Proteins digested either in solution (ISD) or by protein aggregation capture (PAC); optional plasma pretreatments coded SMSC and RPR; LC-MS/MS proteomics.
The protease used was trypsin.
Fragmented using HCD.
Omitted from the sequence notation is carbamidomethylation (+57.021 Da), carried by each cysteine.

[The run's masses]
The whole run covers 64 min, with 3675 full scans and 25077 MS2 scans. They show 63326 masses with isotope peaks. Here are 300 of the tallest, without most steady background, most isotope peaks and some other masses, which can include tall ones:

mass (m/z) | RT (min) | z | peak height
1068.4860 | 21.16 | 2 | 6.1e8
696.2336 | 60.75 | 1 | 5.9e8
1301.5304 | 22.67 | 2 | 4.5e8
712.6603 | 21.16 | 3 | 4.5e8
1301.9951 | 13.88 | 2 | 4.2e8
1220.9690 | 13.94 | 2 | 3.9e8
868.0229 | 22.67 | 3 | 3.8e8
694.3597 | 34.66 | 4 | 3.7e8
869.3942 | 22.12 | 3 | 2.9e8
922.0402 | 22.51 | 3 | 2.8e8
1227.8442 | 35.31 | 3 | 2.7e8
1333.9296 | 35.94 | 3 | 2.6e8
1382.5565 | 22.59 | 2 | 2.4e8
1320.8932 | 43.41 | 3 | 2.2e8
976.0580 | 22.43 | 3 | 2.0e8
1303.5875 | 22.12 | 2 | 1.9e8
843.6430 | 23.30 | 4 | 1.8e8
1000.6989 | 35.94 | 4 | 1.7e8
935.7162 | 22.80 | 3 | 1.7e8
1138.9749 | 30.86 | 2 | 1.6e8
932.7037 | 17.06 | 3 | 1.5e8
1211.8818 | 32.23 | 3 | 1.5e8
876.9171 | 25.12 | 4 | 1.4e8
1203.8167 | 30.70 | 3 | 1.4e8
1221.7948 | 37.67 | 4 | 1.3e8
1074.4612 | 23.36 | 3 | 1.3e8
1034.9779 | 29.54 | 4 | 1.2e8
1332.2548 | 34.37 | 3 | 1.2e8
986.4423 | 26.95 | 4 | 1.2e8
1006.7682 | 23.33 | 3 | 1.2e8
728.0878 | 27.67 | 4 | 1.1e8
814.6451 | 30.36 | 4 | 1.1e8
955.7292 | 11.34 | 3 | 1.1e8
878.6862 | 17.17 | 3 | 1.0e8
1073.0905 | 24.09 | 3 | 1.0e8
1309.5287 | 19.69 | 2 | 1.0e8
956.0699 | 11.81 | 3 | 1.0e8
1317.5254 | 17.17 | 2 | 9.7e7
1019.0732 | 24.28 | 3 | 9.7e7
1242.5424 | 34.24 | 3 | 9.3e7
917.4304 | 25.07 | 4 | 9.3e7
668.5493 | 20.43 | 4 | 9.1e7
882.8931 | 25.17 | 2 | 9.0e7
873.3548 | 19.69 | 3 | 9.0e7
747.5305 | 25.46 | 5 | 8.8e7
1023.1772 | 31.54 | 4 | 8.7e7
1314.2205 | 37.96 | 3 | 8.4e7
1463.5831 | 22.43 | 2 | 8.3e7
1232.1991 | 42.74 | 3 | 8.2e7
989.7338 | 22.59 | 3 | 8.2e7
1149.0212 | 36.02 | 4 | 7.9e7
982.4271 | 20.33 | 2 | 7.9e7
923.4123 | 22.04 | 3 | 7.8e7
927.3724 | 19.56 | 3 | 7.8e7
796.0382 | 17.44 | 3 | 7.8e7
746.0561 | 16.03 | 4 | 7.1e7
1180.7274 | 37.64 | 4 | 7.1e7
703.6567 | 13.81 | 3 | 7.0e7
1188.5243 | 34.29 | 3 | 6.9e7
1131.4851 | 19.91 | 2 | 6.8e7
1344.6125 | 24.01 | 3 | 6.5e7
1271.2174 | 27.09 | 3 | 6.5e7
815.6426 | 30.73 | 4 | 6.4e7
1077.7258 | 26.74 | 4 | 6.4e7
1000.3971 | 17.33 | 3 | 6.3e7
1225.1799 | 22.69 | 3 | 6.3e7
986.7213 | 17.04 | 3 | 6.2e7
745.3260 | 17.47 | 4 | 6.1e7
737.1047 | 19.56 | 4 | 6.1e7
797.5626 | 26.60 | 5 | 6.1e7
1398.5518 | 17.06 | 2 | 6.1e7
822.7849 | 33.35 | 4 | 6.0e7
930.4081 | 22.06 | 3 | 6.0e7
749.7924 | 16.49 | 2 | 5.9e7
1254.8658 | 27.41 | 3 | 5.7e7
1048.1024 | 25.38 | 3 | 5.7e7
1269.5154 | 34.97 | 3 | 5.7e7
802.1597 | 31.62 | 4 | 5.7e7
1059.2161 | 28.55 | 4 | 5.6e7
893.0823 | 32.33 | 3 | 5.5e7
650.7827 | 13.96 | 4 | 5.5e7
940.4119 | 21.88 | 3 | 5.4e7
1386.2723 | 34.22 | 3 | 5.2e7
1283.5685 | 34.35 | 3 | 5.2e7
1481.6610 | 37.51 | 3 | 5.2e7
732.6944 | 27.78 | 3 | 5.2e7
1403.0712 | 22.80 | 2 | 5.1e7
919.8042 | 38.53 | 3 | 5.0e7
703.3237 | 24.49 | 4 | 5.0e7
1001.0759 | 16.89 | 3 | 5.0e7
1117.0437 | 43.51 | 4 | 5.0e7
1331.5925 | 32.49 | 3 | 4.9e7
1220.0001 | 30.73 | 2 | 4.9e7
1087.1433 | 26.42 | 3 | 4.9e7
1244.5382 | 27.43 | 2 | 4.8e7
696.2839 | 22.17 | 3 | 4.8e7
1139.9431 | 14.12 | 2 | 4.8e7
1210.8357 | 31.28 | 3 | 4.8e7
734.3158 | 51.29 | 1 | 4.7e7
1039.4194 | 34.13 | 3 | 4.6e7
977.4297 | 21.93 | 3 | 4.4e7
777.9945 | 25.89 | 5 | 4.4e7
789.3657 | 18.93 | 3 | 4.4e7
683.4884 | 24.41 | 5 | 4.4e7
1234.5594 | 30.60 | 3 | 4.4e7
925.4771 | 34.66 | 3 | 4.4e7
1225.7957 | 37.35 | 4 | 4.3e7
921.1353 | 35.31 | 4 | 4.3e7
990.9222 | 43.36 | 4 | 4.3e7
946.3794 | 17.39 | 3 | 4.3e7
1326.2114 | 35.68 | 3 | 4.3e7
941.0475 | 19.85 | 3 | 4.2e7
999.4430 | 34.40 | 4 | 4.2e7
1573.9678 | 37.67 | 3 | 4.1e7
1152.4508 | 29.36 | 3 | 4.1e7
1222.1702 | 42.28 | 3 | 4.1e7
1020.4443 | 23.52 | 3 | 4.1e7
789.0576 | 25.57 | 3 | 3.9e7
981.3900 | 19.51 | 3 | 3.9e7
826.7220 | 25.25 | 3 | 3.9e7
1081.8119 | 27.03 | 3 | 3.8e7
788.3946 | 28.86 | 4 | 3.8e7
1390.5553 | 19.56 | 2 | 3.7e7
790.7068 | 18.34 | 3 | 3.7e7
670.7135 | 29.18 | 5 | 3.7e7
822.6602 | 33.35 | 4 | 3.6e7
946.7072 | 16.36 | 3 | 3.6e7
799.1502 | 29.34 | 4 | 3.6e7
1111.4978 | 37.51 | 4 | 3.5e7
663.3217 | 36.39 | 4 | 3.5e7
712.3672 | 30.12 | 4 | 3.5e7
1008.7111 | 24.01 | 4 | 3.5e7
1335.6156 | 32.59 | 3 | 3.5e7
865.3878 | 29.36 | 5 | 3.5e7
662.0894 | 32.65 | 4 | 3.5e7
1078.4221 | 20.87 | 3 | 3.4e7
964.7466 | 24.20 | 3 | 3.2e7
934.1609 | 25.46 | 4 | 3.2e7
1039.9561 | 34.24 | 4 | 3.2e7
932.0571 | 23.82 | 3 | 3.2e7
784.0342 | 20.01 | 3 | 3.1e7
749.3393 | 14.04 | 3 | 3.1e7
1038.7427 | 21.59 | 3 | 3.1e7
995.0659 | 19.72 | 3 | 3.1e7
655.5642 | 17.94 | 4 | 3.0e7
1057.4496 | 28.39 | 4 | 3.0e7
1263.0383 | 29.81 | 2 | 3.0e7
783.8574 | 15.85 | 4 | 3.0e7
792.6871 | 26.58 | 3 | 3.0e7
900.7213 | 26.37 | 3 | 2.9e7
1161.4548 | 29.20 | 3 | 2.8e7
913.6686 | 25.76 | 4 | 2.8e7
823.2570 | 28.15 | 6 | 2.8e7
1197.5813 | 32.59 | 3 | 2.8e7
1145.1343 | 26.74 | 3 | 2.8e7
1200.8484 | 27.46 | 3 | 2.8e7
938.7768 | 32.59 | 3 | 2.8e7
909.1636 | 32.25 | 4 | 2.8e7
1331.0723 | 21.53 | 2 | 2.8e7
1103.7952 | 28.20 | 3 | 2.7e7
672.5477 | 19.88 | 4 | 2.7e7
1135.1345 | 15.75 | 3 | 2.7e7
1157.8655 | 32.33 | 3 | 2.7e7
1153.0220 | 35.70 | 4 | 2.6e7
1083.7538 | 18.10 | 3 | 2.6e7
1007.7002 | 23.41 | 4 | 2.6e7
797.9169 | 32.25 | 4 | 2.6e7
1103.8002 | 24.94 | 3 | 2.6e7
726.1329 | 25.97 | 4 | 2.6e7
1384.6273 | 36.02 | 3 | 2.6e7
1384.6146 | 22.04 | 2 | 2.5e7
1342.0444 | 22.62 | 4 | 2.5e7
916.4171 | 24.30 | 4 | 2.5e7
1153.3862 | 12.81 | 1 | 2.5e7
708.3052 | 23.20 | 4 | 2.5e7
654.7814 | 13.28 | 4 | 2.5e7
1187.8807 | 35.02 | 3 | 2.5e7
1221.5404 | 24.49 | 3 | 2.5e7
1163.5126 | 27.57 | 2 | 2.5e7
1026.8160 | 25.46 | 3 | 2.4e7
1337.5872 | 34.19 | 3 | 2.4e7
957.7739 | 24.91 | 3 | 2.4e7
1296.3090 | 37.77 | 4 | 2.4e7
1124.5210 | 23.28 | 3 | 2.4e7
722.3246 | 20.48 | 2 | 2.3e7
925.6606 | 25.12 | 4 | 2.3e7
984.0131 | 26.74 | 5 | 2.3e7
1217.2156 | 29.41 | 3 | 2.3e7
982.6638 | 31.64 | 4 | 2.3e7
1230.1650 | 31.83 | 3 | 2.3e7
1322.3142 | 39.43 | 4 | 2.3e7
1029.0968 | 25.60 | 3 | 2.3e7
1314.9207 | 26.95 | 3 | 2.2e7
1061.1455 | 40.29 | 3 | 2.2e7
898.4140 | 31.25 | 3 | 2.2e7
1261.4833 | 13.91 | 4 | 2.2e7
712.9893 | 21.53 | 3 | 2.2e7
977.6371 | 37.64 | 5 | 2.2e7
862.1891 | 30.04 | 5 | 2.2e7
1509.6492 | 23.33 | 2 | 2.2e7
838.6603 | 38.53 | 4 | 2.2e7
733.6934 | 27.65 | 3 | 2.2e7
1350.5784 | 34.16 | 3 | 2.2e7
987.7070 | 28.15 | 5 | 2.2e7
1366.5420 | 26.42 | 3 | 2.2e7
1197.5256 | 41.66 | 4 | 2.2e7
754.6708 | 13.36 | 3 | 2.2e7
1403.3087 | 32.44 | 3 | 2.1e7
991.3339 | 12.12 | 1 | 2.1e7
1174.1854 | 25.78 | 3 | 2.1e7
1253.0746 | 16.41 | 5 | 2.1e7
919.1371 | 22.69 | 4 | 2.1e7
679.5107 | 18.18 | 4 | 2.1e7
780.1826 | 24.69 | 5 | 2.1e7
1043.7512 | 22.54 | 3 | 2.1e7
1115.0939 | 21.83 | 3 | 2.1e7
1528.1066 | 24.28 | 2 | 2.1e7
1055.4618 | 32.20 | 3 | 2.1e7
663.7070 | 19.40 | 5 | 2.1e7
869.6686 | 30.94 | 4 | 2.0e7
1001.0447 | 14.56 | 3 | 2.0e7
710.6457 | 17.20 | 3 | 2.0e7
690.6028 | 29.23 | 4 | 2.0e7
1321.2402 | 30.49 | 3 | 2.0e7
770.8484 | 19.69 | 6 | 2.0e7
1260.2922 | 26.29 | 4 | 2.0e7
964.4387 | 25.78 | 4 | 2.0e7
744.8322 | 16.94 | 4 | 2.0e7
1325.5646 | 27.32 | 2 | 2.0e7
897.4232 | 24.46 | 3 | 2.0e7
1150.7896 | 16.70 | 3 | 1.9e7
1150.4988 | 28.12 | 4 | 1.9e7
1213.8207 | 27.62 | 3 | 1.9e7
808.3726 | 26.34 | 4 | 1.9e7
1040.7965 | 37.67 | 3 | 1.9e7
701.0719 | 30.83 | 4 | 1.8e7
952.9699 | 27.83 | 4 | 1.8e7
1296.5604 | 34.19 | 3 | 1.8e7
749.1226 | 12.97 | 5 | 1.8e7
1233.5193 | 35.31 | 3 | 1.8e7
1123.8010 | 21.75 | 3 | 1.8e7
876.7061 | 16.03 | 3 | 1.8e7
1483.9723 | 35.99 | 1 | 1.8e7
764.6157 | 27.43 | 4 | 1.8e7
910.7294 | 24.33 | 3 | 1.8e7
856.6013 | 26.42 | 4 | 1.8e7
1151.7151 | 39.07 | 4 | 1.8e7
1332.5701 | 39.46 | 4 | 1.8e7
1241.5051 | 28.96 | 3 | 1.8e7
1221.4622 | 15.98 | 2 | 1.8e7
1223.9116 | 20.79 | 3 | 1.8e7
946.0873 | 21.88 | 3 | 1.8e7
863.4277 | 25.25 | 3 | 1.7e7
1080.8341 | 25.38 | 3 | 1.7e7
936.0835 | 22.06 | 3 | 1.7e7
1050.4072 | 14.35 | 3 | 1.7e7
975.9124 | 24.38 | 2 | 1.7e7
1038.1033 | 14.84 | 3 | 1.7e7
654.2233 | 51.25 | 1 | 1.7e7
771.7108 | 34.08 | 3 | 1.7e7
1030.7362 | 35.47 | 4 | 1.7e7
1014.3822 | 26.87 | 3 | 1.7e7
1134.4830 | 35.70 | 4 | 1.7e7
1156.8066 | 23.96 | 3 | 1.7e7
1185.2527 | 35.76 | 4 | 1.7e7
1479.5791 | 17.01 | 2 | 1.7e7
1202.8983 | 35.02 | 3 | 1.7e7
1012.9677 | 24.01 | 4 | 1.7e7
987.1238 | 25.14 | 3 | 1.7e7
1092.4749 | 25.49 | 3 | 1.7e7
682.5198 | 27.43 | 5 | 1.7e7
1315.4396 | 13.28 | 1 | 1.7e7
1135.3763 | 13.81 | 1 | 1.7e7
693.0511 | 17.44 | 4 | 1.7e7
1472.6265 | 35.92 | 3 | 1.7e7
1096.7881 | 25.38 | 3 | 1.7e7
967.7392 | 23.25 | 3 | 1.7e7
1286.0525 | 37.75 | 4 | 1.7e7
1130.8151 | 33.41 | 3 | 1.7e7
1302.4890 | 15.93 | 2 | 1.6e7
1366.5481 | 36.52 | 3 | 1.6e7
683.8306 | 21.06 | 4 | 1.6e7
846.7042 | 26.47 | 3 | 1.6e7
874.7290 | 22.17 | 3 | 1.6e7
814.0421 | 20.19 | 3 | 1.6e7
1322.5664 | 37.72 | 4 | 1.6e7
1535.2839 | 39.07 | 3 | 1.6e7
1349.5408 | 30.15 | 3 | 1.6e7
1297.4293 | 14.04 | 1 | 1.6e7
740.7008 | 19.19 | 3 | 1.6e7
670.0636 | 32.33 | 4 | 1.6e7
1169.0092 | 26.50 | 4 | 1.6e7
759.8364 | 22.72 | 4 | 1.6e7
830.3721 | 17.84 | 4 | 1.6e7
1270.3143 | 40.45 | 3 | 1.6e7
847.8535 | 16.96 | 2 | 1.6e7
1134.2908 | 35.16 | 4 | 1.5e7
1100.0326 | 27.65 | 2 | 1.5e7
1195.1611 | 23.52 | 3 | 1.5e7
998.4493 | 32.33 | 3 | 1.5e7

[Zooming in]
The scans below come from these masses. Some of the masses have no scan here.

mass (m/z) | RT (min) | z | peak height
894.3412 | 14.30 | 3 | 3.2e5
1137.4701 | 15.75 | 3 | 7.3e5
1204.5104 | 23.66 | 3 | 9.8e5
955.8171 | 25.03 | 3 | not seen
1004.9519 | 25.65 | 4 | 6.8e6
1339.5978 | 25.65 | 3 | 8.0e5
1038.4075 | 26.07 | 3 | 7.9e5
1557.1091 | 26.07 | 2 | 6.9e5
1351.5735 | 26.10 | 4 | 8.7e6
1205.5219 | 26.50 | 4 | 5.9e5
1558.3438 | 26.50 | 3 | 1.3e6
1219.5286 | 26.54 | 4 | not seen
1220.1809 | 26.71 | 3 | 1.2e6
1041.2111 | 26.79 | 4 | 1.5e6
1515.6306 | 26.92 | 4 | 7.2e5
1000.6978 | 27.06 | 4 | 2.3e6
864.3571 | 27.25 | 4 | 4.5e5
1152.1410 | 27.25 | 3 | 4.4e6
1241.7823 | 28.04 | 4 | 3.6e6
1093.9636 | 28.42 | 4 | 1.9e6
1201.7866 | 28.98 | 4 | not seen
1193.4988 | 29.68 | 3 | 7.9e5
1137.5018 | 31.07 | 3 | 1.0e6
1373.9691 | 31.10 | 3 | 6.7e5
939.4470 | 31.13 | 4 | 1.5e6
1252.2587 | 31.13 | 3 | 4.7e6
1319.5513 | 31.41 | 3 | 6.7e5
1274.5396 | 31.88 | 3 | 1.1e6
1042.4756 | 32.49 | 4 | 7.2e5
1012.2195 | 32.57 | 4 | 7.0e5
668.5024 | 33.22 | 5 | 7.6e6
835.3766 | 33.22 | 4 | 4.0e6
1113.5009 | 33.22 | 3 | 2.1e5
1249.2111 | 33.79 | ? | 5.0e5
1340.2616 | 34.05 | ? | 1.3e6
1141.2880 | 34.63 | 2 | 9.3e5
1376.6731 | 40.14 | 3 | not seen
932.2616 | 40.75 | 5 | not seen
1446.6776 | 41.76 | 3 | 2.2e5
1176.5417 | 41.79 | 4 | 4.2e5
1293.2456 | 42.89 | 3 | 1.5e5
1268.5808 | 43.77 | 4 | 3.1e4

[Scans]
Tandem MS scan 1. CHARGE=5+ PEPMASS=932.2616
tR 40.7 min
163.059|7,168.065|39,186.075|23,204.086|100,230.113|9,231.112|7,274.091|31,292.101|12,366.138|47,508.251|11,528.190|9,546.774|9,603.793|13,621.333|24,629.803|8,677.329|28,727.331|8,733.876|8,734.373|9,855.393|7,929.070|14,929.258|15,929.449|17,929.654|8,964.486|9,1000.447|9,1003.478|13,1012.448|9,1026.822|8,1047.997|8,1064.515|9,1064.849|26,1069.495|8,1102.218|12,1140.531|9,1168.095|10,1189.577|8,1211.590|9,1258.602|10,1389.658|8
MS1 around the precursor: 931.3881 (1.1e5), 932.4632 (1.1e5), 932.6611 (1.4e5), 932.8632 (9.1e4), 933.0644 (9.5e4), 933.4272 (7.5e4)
Possible identities:
- HQELLSQQQNFILATQSAQAFLDQHGHNLTPEEQQMLQQK (prob. 90%)
Assignments:
163.059|7 unassigned,168.065|39 unassigned,186.075|23 unassigned,204.086|100 unassigned,230.113|9 unassigned,231.112|7 unassigned,274.091|31 unassigned,292.101|12 unassigned,366.138|47 unassigned,508.251|11 b4+,528.190|9 unassigned,546.774|9 b9++,603.793|13 b10++,621.333|24 b5+,629.803|8 y10++,677.329|28 b11++,727.331|8 unassigned,733.876|8 b12++,734.373|9 b12++ 13C,855.393|7 unassigned,929.070|14 unassigned,929.258|15 unassigned,929.449|17 unassigned,929.654|8 unassigned,964.486|9 b8+,1000.447|9 unassigned,1003.478|13 unassigned,1012.448|9 unassigned,1026.822|8 y27+++,1047.997|8 unassigned,1064.515|9 y28+++,1064.849|26 y28+++ 13C,1069.495|8 unassigned,1102.218|12 y29+++,1140.531|9 unassigned,1168.095|10 unassigned,1189.577|8 unassigned,1211.590|9 unassigned,1258.602|10 y10+,1389.658|8 y24++

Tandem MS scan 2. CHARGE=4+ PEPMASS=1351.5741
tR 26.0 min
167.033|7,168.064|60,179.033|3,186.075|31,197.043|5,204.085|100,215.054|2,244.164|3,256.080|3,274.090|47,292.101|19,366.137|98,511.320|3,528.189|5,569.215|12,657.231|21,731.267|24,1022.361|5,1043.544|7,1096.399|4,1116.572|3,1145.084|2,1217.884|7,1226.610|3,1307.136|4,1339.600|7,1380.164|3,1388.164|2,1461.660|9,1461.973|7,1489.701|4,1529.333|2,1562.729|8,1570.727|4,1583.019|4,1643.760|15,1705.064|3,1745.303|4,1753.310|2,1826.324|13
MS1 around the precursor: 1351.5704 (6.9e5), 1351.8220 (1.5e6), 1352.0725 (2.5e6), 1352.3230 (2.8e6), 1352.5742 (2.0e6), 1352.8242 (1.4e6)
Possible identities: no confident match

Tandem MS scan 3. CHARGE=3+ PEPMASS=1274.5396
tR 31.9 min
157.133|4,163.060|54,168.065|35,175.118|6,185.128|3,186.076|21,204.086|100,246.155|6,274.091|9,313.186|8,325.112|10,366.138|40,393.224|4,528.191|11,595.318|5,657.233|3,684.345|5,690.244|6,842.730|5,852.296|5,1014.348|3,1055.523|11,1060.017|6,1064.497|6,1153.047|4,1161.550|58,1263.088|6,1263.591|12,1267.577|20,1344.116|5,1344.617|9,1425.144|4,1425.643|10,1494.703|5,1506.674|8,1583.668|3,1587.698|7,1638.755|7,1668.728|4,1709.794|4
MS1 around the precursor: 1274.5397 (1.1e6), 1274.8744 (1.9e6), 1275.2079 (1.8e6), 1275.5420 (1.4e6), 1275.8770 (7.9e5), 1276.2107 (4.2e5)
Possible identities:
- ALQWNAGSGGLPENETTFAR carrying about 1703 Da of N-glycan of unsettled composition (prob. 90%)
Assignments:
157.133|4 a2+,163.060|54 unassigned,168.065|35 ox HexNAc-2H2O,175.118|6 y1+,185.128|3 b2+,186.076|21 ox HexNAc-H2O,204.086|100 ox HexNAc,246.155|6 y2+,274.091|9 unassigned,313.186|8 b3+,325.112|10 unassigned,366.138|40 ox HexHexNAc,393.224|4 y3+,528.191|11 ox Hex2HexNAc,595.318|5 y5+,657.233|3 unassigned,684.345|5 b6+,690.244|6 unassigned,842.730|5 unassigned,852.296|5 unassigned,1014.348|3 unassigned,1055.523|11 b11+,1060.017|6 Y0++,1064.497|6 y9+,1153.047|4 unassigned,1161.550|58 Y1++,1263.088|6 Y2++,1263.591|12 Y2++ 13C,1267.577|20 unassigned,1344.116|5 Y3++,1344.617|9 Y3++ 13C,1425.144|4 Y4++,1425.643|10 Y4++ 13C,1494.703|5 unassigned,1506.674|8 unassigned,1583.668|3 unassigned,1587.698|7 unassigned,1638.755|7 unassigned,1668.728|4 unassigned,1709.794|4 unassigned

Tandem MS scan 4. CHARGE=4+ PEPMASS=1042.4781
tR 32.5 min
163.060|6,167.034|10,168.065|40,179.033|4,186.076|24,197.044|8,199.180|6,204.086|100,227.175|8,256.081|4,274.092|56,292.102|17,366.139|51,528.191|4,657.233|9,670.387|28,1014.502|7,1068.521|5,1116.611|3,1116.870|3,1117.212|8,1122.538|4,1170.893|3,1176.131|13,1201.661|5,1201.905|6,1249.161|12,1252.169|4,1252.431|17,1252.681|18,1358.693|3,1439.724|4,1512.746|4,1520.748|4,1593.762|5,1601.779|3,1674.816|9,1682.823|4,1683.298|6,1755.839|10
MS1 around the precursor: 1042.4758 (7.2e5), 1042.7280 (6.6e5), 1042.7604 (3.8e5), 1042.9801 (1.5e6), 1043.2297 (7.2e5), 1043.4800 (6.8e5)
Possible identities: unknown

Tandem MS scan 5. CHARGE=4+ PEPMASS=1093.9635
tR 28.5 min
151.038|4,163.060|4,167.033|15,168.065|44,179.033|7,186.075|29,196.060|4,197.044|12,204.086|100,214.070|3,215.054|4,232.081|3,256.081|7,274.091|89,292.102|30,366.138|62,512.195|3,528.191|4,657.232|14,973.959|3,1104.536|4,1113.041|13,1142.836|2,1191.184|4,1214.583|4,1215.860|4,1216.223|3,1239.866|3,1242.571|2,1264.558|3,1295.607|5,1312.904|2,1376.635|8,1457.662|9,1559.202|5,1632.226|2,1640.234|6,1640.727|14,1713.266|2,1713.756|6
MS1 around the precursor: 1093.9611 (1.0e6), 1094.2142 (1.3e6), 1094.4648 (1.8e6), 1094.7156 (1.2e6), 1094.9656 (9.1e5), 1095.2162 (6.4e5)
Possible identities: unassigned

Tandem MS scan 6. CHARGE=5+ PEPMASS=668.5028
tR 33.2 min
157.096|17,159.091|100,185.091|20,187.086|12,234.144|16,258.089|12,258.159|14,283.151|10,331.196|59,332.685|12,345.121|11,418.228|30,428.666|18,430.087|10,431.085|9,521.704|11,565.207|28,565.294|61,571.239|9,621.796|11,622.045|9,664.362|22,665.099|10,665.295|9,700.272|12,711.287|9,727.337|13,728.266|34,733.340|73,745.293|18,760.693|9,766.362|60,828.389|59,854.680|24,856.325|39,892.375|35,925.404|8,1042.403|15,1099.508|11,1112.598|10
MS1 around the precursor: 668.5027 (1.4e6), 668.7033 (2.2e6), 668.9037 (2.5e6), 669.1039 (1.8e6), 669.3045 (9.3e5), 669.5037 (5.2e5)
Possible identities:
- SPCYGYQWVSEEHEEAHHTAYLVFSPSK (prob. 98%)
Assignments:
157.096|17 a2+,159.091|100 imm(W),185.091|20 b2+,187.086|12 unassigned,234.144|16 y2+,258.089|12 int(PC),258.159|14 unassigned,283.151|10 y5++,331.196|59 y3+,332.685|12 y6++,345.121|11 b3+,418.228|30 y4+,428.666|18 unassigned,430.087|10 unassigned,431.085|9 unassigned,521.704|11 unassigned,565.207|28 b5+,565.294|61 y5+,571.239|9 unassigned,621.796|11 unassigned,622.045|9 unassigned,664.362|22 y6+,665.099|10 parent-NH3^5,665.295|9 parent-NH3^5 13C,700.272|12 a6+,711.287|9 unassigned,727.337|13 unassigned,728.266|34 b6+,733.340|73 y19+++,745.293|18 unassigned,760.693|9 unassigned,766.362|60 y20+++,828.389|59 y21+++,854.680|24 b21+++,856.325|39 b7+,892.375|35 b22+++,925.404|8 b23+++,1042.403|15 b8+,1099.508|11 y19++,1112.598|10 y10+

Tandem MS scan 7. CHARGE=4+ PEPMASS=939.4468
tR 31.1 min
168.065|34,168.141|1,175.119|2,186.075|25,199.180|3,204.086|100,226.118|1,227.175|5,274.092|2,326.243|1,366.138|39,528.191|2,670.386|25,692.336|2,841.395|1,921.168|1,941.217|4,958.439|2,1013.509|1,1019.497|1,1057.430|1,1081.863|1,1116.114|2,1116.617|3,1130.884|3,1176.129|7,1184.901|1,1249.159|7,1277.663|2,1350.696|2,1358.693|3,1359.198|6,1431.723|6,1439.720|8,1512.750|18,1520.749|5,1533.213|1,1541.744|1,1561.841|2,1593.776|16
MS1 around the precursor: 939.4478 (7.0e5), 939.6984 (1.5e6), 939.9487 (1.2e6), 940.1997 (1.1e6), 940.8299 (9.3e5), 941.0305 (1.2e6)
Possible identities:
- IIVPLNNREN(HexNAc4Hex4Fuc1)ISDPTSPLR (prob. 90%)
Assignments:
168.065|34 ox HexNAc-2H2O,168.141|1 unassigned,175.119|2 y1+,186.075|25 ox HexNAc-H2O,199.180|3 a2+,204.086|100 ox HexNAc,226.118|1 unassigned,227.175|5 b2+,274.092|2 unassigned,326.243|1 b3+,366.138|39 ox HexHexNAc,528.191|2 ox Hex2HexNAc,670.386|25 y6+,692.336|2 unassigned,841.395|1 unassigned,921.168|1 unassigned,941.217|4 unassigned,958.439|2 unassigned,1013.509|1 unassigned,1019.497|1 unassigned,1057.430|1 unassigned,1081.863|1 unassigned,1116.114|2 unassigned,1116.617|3 unassigned,1130.884|3 unassigned,1176.129|7 Y1++,1184.901|1 unassigned,1249.159|7 Y1+Fuc++,1277.663|2 Y2++,1350.696|2 Y2+Fuc++,1358.693|3 Y3++,1359.198|6 Y3++ 13C,1431.723|6 unassigned,1439.720|8 Y4++,1512.750|18 unassigned,1520.749|5 Y5++,1533.213|1 unassigned,1541.744|1 unassigned,1561.841|2 unassigned,1593.776|16 unassigned

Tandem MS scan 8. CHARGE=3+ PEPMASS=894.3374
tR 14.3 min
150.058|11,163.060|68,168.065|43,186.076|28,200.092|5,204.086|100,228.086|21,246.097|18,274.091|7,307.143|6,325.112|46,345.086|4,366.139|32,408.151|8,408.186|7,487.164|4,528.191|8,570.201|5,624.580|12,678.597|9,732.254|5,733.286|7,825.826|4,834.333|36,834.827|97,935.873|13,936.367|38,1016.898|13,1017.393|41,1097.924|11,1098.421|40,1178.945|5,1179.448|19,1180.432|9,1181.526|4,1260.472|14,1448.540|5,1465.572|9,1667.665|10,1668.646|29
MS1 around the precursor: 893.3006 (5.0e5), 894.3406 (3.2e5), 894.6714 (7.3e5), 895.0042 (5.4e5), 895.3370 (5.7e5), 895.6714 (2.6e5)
Possible identities: no peptide assigned

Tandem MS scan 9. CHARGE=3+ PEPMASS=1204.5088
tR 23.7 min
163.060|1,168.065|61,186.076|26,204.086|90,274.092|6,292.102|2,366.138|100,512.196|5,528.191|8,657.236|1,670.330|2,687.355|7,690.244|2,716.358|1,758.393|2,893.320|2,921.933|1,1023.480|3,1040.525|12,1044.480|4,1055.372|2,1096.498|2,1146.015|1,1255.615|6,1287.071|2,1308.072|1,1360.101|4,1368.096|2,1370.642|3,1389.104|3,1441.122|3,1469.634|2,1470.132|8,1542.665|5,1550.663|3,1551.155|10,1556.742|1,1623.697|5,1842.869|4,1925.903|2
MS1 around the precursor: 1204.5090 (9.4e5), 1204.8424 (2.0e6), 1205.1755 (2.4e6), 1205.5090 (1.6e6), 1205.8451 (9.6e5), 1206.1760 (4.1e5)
Possible identities:
- NATSVDSGAPGGAAPGGPGFR carrying about 1769 Da of N-glycan of unsettled composition (prob. 90%)
Assignments:
163.060|1 unassigned,168.065|61 ox HexNAc-2H2O,186.076|26 ox HexNAc-H2O,204.086|90 ox HexNAc,274.092|6 unassigned,292.102|2 unassigned,366.138|100 ox HexHexNAc,512.196|5 ox HexHexNAcFuc,528.191|8 ox Hex2HexNAc,657.236|1 unassigned,670.330|2 y7-NH3+,687.355|7 y7+,690.244|2 unassigned,716.358|1 unassigned,758.393|2 y8+,893.320|2 unassigned,921.933|1 Y0++,1023.480|3 unassigned,1040.525|12 y12+,1044.480|4 unassigned,1055.372|2 unassigned,1096.498|2 Y1+Fuc++,1146.015|1 unassigned,1255.615|6 y15+,1287.071|2 Y4++,1308.072|1 unassigned,1360.101|4 unassigned,1368.096|2 Y5++,1370.642|3 y16+,1389.104|3 unassigned,1441.122|3 unassigned,1469.634|2 unassigned,1470.132|8 unassigned,1542.665|5 unassigned,1550.663|3 unassigned,1551.155|10 unassigned,1556.742|1 y18+,1623.697|5 unassigned,1842.869|4 Y0+,1925.903|2 unassigned

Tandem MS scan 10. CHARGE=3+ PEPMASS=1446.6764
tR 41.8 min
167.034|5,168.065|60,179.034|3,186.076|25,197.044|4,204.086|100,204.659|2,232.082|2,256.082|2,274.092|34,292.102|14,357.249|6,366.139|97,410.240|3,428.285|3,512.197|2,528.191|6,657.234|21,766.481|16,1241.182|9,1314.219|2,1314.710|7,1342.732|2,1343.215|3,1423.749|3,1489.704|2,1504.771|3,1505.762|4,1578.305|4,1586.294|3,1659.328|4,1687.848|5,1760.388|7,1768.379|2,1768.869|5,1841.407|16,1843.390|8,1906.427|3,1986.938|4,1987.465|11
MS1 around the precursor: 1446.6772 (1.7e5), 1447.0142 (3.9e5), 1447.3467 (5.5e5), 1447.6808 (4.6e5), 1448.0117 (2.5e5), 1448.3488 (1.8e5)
Possible identities: no peptide assigned

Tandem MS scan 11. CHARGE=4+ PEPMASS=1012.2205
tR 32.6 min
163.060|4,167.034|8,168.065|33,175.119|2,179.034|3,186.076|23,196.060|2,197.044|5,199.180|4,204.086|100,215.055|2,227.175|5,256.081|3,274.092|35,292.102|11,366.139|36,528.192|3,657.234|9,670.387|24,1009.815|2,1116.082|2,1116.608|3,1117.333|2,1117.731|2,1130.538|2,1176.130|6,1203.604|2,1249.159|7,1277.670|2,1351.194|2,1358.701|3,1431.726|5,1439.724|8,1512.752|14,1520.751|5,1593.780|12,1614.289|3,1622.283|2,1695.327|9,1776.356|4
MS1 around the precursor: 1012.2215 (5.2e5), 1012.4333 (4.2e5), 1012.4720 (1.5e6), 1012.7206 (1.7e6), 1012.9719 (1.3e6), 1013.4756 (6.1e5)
Possible identities: no reliable match

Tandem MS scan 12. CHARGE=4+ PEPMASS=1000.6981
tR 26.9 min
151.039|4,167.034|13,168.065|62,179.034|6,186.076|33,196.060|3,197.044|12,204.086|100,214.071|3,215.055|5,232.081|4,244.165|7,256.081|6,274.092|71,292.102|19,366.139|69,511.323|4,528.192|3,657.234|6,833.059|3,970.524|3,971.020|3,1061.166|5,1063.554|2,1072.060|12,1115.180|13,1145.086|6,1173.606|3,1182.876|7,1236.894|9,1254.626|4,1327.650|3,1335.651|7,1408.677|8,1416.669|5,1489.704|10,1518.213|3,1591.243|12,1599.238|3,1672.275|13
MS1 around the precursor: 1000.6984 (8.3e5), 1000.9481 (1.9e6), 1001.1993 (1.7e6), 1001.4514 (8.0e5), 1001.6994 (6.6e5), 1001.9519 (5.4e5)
Possible identities: unassigned

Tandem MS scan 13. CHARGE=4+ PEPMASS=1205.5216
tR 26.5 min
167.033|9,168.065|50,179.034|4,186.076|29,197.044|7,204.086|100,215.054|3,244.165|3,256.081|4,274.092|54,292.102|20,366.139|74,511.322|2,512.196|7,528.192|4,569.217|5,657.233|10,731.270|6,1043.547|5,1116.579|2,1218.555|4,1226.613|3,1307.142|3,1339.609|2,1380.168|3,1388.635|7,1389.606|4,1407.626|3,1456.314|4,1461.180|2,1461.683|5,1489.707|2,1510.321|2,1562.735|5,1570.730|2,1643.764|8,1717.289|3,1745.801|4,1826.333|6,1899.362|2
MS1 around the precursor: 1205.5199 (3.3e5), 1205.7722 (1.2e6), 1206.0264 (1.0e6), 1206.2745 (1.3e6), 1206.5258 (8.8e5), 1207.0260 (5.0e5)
Possible identities: not identified

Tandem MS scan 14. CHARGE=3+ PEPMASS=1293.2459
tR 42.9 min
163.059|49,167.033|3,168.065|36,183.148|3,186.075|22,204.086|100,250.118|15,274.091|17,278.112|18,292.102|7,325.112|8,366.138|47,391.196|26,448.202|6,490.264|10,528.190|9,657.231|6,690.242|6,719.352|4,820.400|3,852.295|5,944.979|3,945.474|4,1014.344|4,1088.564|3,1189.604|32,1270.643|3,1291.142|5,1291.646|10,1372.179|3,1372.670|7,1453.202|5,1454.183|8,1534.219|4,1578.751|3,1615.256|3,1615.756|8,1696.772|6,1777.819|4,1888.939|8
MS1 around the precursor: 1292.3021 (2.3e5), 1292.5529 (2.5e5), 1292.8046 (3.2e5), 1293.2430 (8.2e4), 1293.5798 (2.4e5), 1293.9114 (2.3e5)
Possible identities:
- NYIVPILWLNETGTIGDEK with an N-glycan of about 1703 Da, composition not settled (prob. 90%)
Assignments:
163.059|49 unassigned,167.033|3 unassigned,168.065|36 ox HexNAc-2H2O,183.148|3 unassigned,186.075|22 ox HexNAc-H2O,204.086|100 ox HexNAc,250.118|15 a2+,274.091|17 unassigned,278.112|18 b2+,292.102|7 unassigned,325.112|8 unassigned,366.138|47 ox HexHexNAc,391.196|26 b3+,448.202|6 y4+,490.264|10 b4+,528.190|9 ox Hex2HexNAc,657.231|6 unassigned,690.242|6 unassigned,719.352|4 y7+,820.400|3 y8+,852.295|5 unassigned,944.979|3 unassigned,945.474|4 unassigned,1014.344|4 unassigned,1088.564|3 unassigned,1189.604|32 Y1++,1270.643|3 unassigned,1291.142|5 Y2++,1291.646|10 Y2++ 13C,1372.179|3 Y3++,1372.670|7 Y3++ 13C,1453.202|5 Y4++,1454.183|8 unassigned,1534.219|4 Y5++,1578.751|3 unassigned,1615.256|3 unassigned,1615.756|8 unassigned,1696.772|6 unassigned,1777.819|4 unassigned,1888.939|8 unassigned

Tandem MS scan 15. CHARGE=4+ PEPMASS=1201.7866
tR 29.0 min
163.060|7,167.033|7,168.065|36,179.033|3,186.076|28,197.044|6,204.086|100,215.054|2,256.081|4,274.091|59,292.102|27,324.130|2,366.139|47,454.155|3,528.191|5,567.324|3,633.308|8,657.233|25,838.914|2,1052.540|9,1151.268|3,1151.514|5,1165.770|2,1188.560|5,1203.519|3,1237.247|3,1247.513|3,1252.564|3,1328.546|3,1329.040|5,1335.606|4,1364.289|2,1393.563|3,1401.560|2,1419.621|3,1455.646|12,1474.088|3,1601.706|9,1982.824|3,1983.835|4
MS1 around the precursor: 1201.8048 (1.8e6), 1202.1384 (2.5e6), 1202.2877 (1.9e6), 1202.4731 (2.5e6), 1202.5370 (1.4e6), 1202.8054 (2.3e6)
Possible identities: none found

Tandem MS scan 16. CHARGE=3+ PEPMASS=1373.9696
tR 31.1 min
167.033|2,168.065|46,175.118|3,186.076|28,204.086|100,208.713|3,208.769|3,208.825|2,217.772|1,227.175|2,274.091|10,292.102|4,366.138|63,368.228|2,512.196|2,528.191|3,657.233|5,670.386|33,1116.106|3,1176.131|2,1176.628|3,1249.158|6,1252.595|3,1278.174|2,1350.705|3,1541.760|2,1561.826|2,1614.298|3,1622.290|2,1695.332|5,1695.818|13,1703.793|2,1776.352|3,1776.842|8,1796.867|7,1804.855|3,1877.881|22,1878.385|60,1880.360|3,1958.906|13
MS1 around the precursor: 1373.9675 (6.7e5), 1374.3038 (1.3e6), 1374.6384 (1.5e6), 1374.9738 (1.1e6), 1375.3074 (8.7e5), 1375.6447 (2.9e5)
Possible identities: unassigned

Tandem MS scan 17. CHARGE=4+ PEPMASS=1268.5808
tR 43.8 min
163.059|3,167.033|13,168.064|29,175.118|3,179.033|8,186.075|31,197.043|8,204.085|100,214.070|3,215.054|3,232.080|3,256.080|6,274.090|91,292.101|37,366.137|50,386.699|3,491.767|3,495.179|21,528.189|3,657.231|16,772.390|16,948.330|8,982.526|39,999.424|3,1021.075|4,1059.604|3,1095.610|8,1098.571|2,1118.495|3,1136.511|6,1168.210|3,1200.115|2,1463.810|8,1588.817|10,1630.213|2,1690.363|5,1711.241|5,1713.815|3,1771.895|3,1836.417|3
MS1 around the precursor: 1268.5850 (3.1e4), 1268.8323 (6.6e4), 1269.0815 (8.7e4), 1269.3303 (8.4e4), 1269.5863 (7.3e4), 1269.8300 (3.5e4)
Possible identities: none found

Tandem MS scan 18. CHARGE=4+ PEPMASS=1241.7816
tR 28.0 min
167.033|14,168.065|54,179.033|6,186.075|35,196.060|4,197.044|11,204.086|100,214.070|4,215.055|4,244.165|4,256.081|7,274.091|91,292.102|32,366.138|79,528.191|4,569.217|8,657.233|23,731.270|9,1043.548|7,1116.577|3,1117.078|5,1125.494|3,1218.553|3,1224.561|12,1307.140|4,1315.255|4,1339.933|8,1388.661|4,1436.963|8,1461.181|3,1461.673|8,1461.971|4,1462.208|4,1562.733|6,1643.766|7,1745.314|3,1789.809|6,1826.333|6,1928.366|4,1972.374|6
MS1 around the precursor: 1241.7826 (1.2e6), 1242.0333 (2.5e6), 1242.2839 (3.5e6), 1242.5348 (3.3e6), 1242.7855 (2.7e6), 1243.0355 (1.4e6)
Possible identities: no confident match

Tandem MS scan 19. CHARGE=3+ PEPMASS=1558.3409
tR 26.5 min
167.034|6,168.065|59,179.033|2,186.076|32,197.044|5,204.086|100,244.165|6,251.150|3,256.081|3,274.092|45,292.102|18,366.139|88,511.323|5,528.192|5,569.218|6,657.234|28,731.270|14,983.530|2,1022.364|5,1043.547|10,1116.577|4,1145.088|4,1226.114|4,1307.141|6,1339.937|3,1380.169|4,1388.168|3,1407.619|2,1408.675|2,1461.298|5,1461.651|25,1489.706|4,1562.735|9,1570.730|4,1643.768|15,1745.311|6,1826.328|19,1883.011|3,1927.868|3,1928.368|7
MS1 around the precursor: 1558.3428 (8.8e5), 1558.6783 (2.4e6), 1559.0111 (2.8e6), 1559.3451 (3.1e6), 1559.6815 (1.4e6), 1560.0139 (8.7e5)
Possible identities: none found

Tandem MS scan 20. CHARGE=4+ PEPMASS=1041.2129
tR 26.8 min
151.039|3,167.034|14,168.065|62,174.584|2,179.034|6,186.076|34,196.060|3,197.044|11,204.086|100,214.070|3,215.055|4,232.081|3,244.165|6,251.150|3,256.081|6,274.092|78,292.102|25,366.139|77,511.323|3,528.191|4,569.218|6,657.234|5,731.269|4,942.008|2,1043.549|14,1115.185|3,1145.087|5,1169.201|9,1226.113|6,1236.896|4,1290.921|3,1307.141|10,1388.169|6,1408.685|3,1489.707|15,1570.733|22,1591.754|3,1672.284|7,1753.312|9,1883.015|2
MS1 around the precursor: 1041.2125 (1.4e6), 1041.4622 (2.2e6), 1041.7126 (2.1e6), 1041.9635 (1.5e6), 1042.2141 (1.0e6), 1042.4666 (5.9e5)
Possible identities: unassigned

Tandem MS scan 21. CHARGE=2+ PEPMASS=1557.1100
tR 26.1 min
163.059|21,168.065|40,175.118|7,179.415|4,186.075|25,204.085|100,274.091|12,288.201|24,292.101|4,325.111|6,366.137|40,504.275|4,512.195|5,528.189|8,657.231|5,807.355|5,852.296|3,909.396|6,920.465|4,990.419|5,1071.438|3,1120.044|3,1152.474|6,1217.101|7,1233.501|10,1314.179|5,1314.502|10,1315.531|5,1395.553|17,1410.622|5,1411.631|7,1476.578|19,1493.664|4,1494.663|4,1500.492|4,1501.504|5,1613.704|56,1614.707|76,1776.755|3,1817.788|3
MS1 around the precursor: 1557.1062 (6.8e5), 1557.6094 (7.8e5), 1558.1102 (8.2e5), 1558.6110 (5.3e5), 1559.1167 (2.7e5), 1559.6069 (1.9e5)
Possible identities:
- MSVCTDNVTDLR carrying about 1703 Da of N-glycan of unsettled composition (prob. 90%)
Assignments:
163.059|21 unassigned,168.065|40 ox HexNAc-2H2O,175.118|7 y1+,179.415|4 unassigned,186.075|25 ox HexNAc-H2O,204.085|100 ox HexNAc,274.091|12 unassigned,288.201|24 y2+,292.101|4 unassigned,325.111|6 unassigned,366.137|40 ox HexHexNAc,504.275|4 y4+,512.195|5 unassigned,528.189|8 ox Hex2HexNAc,657.231|5 unassigned,807.355|5 Y1++,852.296|3 unassigned,909.396|6 unassigned,920.465|4 unassigned,990.419|5 b9-H2O+,1071.438|3 unassigned,1120.044|3 unassigned,1152.474|6 unassigned,1217.101|7 unassigned,1233.501|10 unassigned,1314.179|5 unassigned,1314.502|10 unassigned,1315.531|5 unassigned,1395.553|17 unassigned,1410.622|5 Y0+,1411.631|7 Y0+ 13C,1476.578|19 unassigned,1493.664|4 unassigned,1494.663|4 unassigned,1500.492|4 unassigned,1501.504|5 unassigned,1613.704|56 Y1+,1614.707|76 Y1+ 13C,1776.755|3 unassigned,1817.788|3 unassigned

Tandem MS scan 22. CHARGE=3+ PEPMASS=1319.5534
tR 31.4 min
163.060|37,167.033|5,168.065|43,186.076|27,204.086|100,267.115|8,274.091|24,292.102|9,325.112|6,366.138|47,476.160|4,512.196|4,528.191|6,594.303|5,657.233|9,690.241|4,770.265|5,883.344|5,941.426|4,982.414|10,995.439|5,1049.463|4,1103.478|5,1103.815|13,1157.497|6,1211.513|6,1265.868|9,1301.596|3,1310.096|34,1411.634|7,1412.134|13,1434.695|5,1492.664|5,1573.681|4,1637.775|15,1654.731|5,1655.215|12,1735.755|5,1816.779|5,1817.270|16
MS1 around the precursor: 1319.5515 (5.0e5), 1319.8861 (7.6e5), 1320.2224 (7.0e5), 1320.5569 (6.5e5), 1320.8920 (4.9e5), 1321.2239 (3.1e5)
Possible identities:
- MYSEGSDIVPQSNETALHYFK, glycosylated (about 1541 Da of glycan, composition uncertain) (prob. 90%)
Assignments:
163.060|37 unassigned,167.033|5 unassigned,168.065|43 ox HexNAc-2H2O,186.076|27 ox HexNAc-H2O,204.086|100 ox HexNAc,267.115|8 a2+,274.091|24 unassigned,292.102|9 unassigned,325.112|6 unassigned,366.138|47 ox HexHexNAc,476.160|4 unassigned,512.196|4 unassigned,528.191|6 ox Hex2HexNAc,594.303|5 y4+,657.233|9 unassigned,690.241|4 unassigned,770.265|5 b7+,883.344|5 b8+,941.426|4 Y2+++,982.414|10 b9+,995.439|5 Y3+++,1049.463|4 Y4+++,1103.478|5 Y5+++,1103.815|13 Y5+++ 13C,1157.497|6 unassigned,1211.513|6 unassigned,1265.868|9 unassigned,1301.596|3 unassigned,1310.096|34 Y1++,1411.634|7 Y2++,1412.134|13 Y2++ 13C,1434.695|5 y12+,1492.664|5 Y3++,1573.681|4 Y4++,1637.775|15 unassigned,1654.731|5 Y5++,1655.215|12 unassigned,1735.755|5 unassigned,1816.779|5 unassigned,1817.270|16 unassigned

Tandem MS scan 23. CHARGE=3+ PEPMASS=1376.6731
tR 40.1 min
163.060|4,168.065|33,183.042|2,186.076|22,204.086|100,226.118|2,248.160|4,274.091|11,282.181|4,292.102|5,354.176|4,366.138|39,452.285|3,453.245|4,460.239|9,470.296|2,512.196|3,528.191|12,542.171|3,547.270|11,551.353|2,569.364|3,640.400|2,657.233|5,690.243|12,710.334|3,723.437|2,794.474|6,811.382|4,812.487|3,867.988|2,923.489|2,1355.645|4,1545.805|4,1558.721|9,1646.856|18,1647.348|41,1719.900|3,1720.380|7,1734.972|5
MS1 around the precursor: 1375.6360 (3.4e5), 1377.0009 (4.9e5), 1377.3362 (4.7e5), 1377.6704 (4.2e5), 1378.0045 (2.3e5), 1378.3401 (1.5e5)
Possible identities: none found

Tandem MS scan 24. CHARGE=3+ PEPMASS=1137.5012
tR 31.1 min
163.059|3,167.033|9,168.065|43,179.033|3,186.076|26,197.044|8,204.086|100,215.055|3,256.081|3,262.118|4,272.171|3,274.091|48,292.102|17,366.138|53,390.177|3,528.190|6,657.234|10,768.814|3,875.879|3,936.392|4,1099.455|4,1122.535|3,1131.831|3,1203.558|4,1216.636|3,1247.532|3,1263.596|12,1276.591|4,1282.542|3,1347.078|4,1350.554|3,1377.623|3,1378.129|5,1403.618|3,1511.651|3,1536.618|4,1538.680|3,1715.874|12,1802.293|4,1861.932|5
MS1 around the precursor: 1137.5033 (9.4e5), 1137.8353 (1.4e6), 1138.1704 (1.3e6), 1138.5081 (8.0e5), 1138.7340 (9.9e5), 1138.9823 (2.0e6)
Possible identities:
- FNQSQLEAEENEQITIADNHYCSSGQGQGR (prob. 90%)
Assignments:
163.059|3 unassigned,167.033|9 unassigned,168.065|43 unassigned,179.033|3 unassigned,186.076|26 unassigned,197.044|8 unassigned,204.086|100 unassigned,215.055|3 unassigned,256.081|3 unassigned,262.118|4 b2+,272.171|3 unassigned,274.091|48 unassigned,292.102|17 unassigned,366.138|53 unassigned,390.177|3 b3+,528.190|6 unassigned,657.234|10 unassigned,768.814|3 y14++,875.879|3 y16++,936.392|4 y9+,1099.455|4 y10+,1122.535|3 unassigned,1131.831|3 parent-NH3+++,1203.558|4 unassigned,1216.636|3 unassigned,1247.532|3 unassigned,1263.596|12 unassigned,1276.591|4 unassigned,1282.542|3 y23++,1347.078|4 y24++,1350.554|3 y12+,1377.623|3 unassigned,1378.129|5 unassigned,1403.618|3 y25++,1511.651|3 unassigned,1536.618|4 y14+,1538.680|3 unassigned,1715.874|12 unassigned,1802.293|4 unassigned,1861.932|5 unassigned

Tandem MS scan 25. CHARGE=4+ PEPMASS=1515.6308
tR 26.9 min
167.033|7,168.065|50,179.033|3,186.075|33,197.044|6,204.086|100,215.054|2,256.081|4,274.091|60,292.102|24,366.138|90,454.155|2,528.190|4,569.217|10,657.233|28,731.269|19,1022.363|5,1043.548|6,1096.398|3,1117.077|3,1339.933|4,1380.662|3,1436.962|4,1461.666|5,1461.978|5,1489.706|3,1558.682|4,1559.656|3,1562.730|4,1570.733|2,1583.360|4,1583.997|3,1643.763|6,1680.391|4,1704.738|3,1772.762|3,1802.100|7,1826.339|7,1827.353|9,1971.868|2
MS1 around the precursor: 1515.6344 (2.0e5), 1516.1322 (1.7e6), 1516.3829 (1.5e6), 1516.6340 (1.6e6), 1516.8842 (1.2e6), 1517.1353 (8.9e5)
Possible identities: no reliable match

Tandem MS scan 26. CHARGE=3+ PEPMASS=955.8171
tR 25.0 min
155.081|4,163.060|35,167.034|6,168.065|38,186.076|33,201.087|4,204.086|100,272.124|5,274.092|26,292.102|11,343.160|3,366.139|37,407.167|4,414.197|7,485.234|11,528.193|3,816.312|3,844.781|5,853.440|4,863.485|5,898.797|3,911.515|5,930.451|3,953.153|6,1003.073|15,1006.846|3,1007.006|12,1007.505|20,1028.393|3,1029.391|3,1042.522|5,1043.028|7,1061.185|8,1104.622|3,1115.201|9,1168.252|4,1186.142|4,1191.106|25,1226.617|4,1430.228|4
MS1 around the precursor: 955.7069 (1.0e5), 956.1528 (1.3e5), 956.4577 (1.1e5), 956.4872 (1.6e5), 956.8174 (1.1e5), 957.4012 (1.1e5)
Possible identities:
- AEAAAAPTVAPGPAQPGHVSPTPATTSPGEK (prob. 90%)
Assignments:
155.081|4 unassigned,163.060|35 unassigned,167.034|6 unassigned,168.065|38 unassigned,186.076|33 unassigned,201.087|4 b2+,204.086|100 unassigned,272.124|5 b3+,274.092|26 unassigned,292.102|11 unassigned,343.160|3 b4+,366.139|37 unassigned,407.167|4 unassigned,414.197|7 b5+,485.234|11 b6+,528.193|3 unassigned,816.312|3 unassigned,844.781|5 unassigned,853.440|4 b10+,863.485|5 unassigned,898.797|3 unassigned,911.515|5 unassigned,930.451|3 unassigned,953.153|6 unassigned,1003.073|15 unassigned,1006.846|3 unassigned,1007.006|12 y21++,1007.505|20 b12+,1028.393|3 unassigned,1029.391|3 unassigned,1042.522|5 y22++,1043.028|7 y22++ 13C,1061.185|8 unassigned,1104.622|3 unassigned,1115.201|9 unassigned,1168.252|4 unassigned,1186.142|4 unassigned,1191.106|25 y25++,1226.617|4 y26++,1430.228|4 unassigned

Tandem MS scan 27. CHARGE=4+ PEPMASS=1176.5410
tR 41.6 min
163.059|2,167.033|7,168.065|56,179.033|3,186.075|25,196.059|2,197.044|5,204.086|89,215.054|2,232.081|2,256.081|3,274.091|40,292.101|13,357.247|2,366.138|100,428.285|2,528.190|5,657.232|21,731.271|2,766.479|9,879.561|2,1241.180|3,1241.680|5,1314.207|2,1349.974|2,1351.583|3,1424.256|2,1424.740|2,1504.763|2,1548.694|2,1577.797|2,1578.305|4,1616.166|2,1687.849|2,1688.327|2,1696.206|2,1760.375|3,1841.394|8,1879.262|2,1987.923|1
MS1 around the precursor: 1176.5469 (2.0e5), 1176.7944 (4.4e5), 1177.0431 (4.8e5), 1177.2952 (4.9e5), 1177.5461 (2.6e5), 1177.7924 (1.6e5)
Possible identities:
- IYSN(HexNAc5Hex6Fuc1NeuAc1)HSALESLALIPLQAPLK (prob. 90%)
Assignments:
163.059|2 unassigned,167.033|7 unassigned,168.065|56 ox HexNAc-2H2O,179.033|3 unassigned,186.075|25 ox HexNAc-H2O,196.059|2 unassigned,197.044|5 unassigned,204.086|89 ox HexNAc,215.054|2 unassigned,232.081|2 unassigned,256.081|3 unassigned,274.091|40 ox NeuAc-H2O,292.101|13 ox NeuAc,357.247|2 y3+,366.138|100 ox HexHexNAc,428.285|2 y4+,528.190|5 ox Hex2HexNAc,657.232|21 ox HexHexNAcNeuAc,731.271|2 unassigned,766.479|9 y7+,879.561|2 y8+,1241.180|3 Y1++,1241.680|5 Y1++ 13C,1314.207|2 Y1+Fuc++,1349.974|2 unassigned,1351.583|3 unassigned,1424.256|2 unassigned,1424.740|2 unassigned,1504.763|2 Y4++,1548.694|2 unassigned,1577.797|2 unassigned,1578.305|4 unassigned,1616.166|2 unassigned,1687.849|2 unassigned,1688.327|2 unassigned,1696.206|2 unassigned,1760.375|3 unassigned,1841.394|8 unassigned,1879.262|2 unassigned,1987.923|1 unassigned

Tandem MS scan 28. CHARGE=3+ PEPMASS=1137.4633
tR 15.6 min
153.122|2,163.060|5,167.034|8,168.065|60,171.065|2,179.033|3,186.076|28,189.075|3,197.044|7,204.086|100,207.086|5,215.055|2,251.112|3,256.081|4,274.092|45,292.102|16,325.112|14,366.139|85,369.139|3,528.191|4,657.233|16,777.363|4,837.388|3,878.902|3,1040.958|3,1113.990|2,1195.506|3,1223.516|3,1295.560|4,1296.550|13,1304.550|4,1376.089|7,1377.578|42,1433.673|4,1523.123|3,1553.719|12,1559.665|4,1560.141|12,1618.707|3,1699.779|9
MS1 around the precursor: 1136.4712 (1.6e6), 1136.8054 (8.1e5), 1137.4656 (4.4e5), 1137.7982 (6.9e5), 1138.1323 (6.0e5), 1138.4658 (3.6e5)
Possible identities: none found

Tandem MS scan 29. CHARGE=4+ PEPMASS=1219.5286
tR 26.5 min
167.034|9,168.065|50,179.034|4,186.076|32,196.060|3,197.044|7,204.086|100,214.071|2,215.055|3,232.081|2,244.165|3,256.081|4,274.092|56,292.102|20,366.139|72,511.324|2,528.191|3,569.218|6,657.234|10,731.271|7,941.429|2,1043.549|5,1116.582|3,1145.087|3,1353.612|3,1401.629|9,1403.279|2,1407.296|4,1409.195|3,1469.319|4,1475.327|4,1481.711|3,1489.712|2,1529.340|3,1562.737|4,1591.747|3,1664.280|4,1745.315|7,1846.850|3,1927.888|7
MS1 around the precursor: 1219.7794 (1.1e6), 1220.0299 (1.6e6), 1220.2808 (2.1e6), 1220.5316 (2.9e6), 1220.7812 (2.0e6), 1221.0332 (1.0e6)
Possible identities: no peptide assigned

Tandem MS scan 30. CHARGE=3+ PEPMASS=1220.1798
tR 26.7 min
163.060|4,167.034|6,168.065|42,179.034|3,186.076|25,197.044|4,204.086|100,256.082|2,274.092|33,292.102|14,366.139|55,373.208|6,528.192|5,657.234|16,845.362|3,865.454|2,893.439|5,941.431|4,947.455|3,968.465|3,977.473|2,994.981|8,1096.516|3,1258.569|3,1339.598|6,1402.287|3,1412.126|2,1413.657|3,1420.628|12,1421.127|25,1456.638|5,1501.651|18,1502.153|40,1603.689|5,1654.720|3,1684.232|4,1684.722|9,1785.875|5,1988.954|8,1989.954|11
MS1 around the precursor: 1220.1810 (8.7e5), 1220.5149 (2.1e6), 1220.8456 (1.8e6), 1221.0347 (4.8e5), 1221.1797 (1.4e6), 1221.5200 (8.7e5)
Possible identities: none found

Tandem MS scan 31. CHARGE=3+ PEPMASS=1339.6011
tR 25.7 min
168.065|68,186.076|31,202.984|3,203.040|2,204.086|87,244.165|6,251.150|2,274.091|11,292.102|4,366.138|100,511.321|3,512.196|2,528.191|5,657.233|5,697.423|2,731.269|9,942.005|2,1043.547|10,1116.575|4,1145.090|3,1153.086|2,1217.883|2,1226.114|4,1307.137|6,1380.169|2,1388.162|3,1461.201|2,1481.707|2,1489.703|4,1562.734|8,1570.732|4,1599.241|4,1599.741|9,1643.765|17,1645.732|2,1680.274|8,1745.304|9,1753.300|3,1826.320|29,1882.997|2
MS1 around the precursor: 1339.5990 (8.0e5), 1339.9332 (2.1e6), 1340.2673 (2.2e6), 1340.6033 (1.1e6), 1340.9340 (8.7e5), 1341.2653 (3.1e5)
Possible identities:
- LHINHNNLTESVGPLPK, glycosylated (about 2134 Da of glycan, composition uncertain) (prob. 90%)
Assignments:
168.065|68 ox HexNAc-2H2O,186.076|31 ox HexNAc-H2O,202.984|3 unassigned,203.040|2 unassigned,204.086|87 ox HexNAc,244.165|6 y2+,251.150|2 b2+,274.091|11 unassigned,292.102|4 unassigned,366.138|100 ox HexHexNAc,511.321|3 y5+,512.196|2 ox HexHexNAcFuc,528.191|5 ox Hex2HexNAc,657.233|5 unassigned,697.423|2 y7+,731.269|9 unassigned,942.005|2 Y0++,1043.547|10 Y1++,1116.575|4 Y1+Fuc++,1145.090|3 Y2++,1153.086|2 unassigned,1217.883|2 unassigned,1226.114|4 Y3++,1307.137|6 Y4++,1380.169|2 unassigned,1388.162|3 Y5++,1461.201|2 unassigned,1481.707|2 unassigned,1489.703|4 unassigned,1562.734|8 unassigned,1570.732|4 unassigned,1599.241|4 unassigned,1599.741|9 unassigned,1643.765|17 unassigned,1645.732|2 unassigned,1680.274|8 unassigned,1745.304|9 unassigned,1753.300|3 unassigned,1826.320|29 unassigned,1882.997|2 Y0+

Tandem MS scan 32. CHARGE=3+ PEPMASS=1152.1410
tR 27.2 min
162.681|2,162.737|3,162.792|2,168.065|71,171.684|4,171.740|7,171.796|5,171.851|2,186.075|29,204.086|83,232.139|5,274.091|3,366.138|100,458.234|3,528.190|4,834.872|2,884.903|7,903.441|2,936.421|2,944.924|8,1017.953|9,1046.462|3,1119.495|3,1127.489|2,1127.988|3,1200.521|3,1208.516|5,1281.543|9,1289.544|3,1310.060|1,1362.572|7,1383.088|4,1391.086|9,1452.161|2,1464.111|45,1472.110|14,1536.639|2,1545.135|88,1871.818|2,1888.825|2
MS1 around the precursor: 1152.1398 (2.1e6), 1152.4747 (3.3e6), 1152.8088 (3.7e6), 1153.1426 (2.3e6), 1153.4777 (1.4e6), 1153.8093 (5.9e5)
Possible identities:
- GFN(HexNAc4Hex5Fuc1)FSTESMARPEGR (prob. 90%)
Assignments:
162.681|2 unassigned,162.737|3 unassigned,162.792|2 unassigned,168.065|71 ox HexNAc-2H2O,171.684|4 unassigned,171.740|7 unassigned,171.796|5 unassigned,171.851|2 unassigned,186.075|29 ox HexNAc-H2O,204.086|83 ox HexNAc,232.139|5 y2+,274.091|3 unassigned,366.138|100 ox HexHexNAc,458.234|3 y4+,528.190|4 ox Hex2HexNAc,834.872|2 unassigned,884.903|7 unassigned,903.441|2 y8+,936.421|2 unassigned,944.924|8 Y1++,1017.953|9 Y1+Fuc++,1046.462|3 Y2++,1119.495|3 Y2+Fuc++,1127.489|2 Y3++,1127.988|3 Y3++ 13C,1200.521|3 unassigned,1208.516|5 Y4++,1281.543|9 unassigned,1289.544|3 Y5++,1310.060|1 unassigned,1362.572|7 unassigned,1383.088|4 unassigned,1391.086|9 unassigned,1452.161|2 unassigned,1464.111|45 unassigned,1472.110|14 unassigned,1536.639|2 unassigned,1545.135|88 unassigned,1871.818|2 unassigned,1888.825|2 Y1+

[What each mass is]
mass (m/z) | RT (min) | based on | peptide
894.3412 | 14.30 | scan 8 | unassigned
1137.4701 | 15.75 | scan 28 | unassigned
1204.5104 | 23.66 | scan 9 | NATSVDSGAPGGAAPGGPGFR carrying about 1769 Da of N-glycan of unsettled composition
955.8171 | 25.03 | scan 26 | AEAAAAPTVAPGPAQPGHVSPTPATTSPGEK
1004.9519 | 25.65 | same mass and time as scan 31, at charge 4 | LHINHNNLTESVGPLPK with an N-glycan of about 2134 Da, composition not settled
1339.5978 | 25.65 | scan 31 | LHINHNNLTESVGPLPK carrying about 2134 Da of N-glycan of unsettled composition
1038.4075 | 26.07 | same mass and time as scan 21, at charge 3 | MSVCTDNVTDLR with an N-glycan of about 1703 Da, composition not settled
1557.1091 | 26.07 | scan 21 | MSVCTDNVTDLR with an N-glycan of about 1703 Da, composition not settled
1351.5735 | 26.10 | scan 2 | unassigned
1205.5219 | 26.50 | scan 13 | unassigned
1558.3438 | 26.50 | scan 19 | unassigned
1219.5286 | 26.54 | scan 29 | unassigned
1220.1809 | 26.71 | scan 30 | unassigned
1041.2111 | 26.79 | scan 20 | unassigned
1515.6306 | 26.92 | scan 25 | unassigned
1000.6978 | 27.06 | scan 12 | unassigned
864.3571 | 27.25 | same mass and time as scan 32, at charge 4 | GFN(HexNAc4Hex5Fuc1)FSTESMARPEGR
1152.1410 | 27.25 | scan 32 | GFN(HexNAc4Hex5Fuc1)FSTESMARPEGR
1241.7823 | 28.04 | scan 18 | unassigned
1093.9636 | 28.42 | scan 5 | unassigned
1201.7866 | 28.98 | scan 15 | unassigned
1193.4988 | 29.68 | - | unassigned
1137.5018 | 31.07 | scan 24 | FNQSQLEAEENEQITIADNHYCSSGQGQGR
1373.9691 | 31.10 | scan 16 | unassigned
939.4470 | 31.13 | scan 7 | IIVPLNNREN(HexNAc4Hex4Fuc1)ISDPTSPLR
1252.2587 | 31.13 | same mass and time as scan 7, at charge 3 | IIVPLNNREN(HexNAc4Hex4Fuc1)ISDPTSPLR
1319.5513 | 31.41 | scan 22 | MYSEGSDIVPQSNETALHYFK plus an N-glycan near 1541 Da; its composition is open
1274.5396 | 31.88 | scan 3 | ALQWNAGSGGLPENETTFAR with an N-glycan of about 1703 Da, composition not settled
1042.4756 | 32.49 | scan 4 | unassigned
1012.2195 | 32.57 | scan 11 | unassigned
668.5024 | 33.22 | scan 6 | SPCYGYQWVSEEHEEAHHTAYLVFSPSK
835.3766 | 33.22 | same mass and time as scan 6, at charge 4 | SPCYGYQWVSEEHEEAHHTAYLVFSPSK
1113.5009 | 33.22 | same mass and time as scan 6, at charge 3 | SPCYGYQWVSEEHEEAHHTAYLVFSPSK
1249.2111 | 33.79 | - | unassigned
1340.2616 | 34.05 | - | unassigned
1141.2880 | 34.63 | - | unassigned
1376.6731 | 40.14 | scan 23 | unassigned
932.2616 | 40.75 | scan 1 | HQELLSQQQNFILATQSAQAFLDQHGHNLTPEEQQMLQQK
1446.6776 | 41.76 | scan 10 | unassigned
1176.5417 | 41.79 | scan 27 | IYSN(HexNAc5Hex6Fuc1NeuAc1)HSALESLALIPLQAPLK
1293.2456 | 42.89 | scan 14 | NYIVPILWLNETGTIGDEK plus an N-glycan near 1703 Da; its composition is open
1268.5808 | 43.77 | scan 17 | unassigned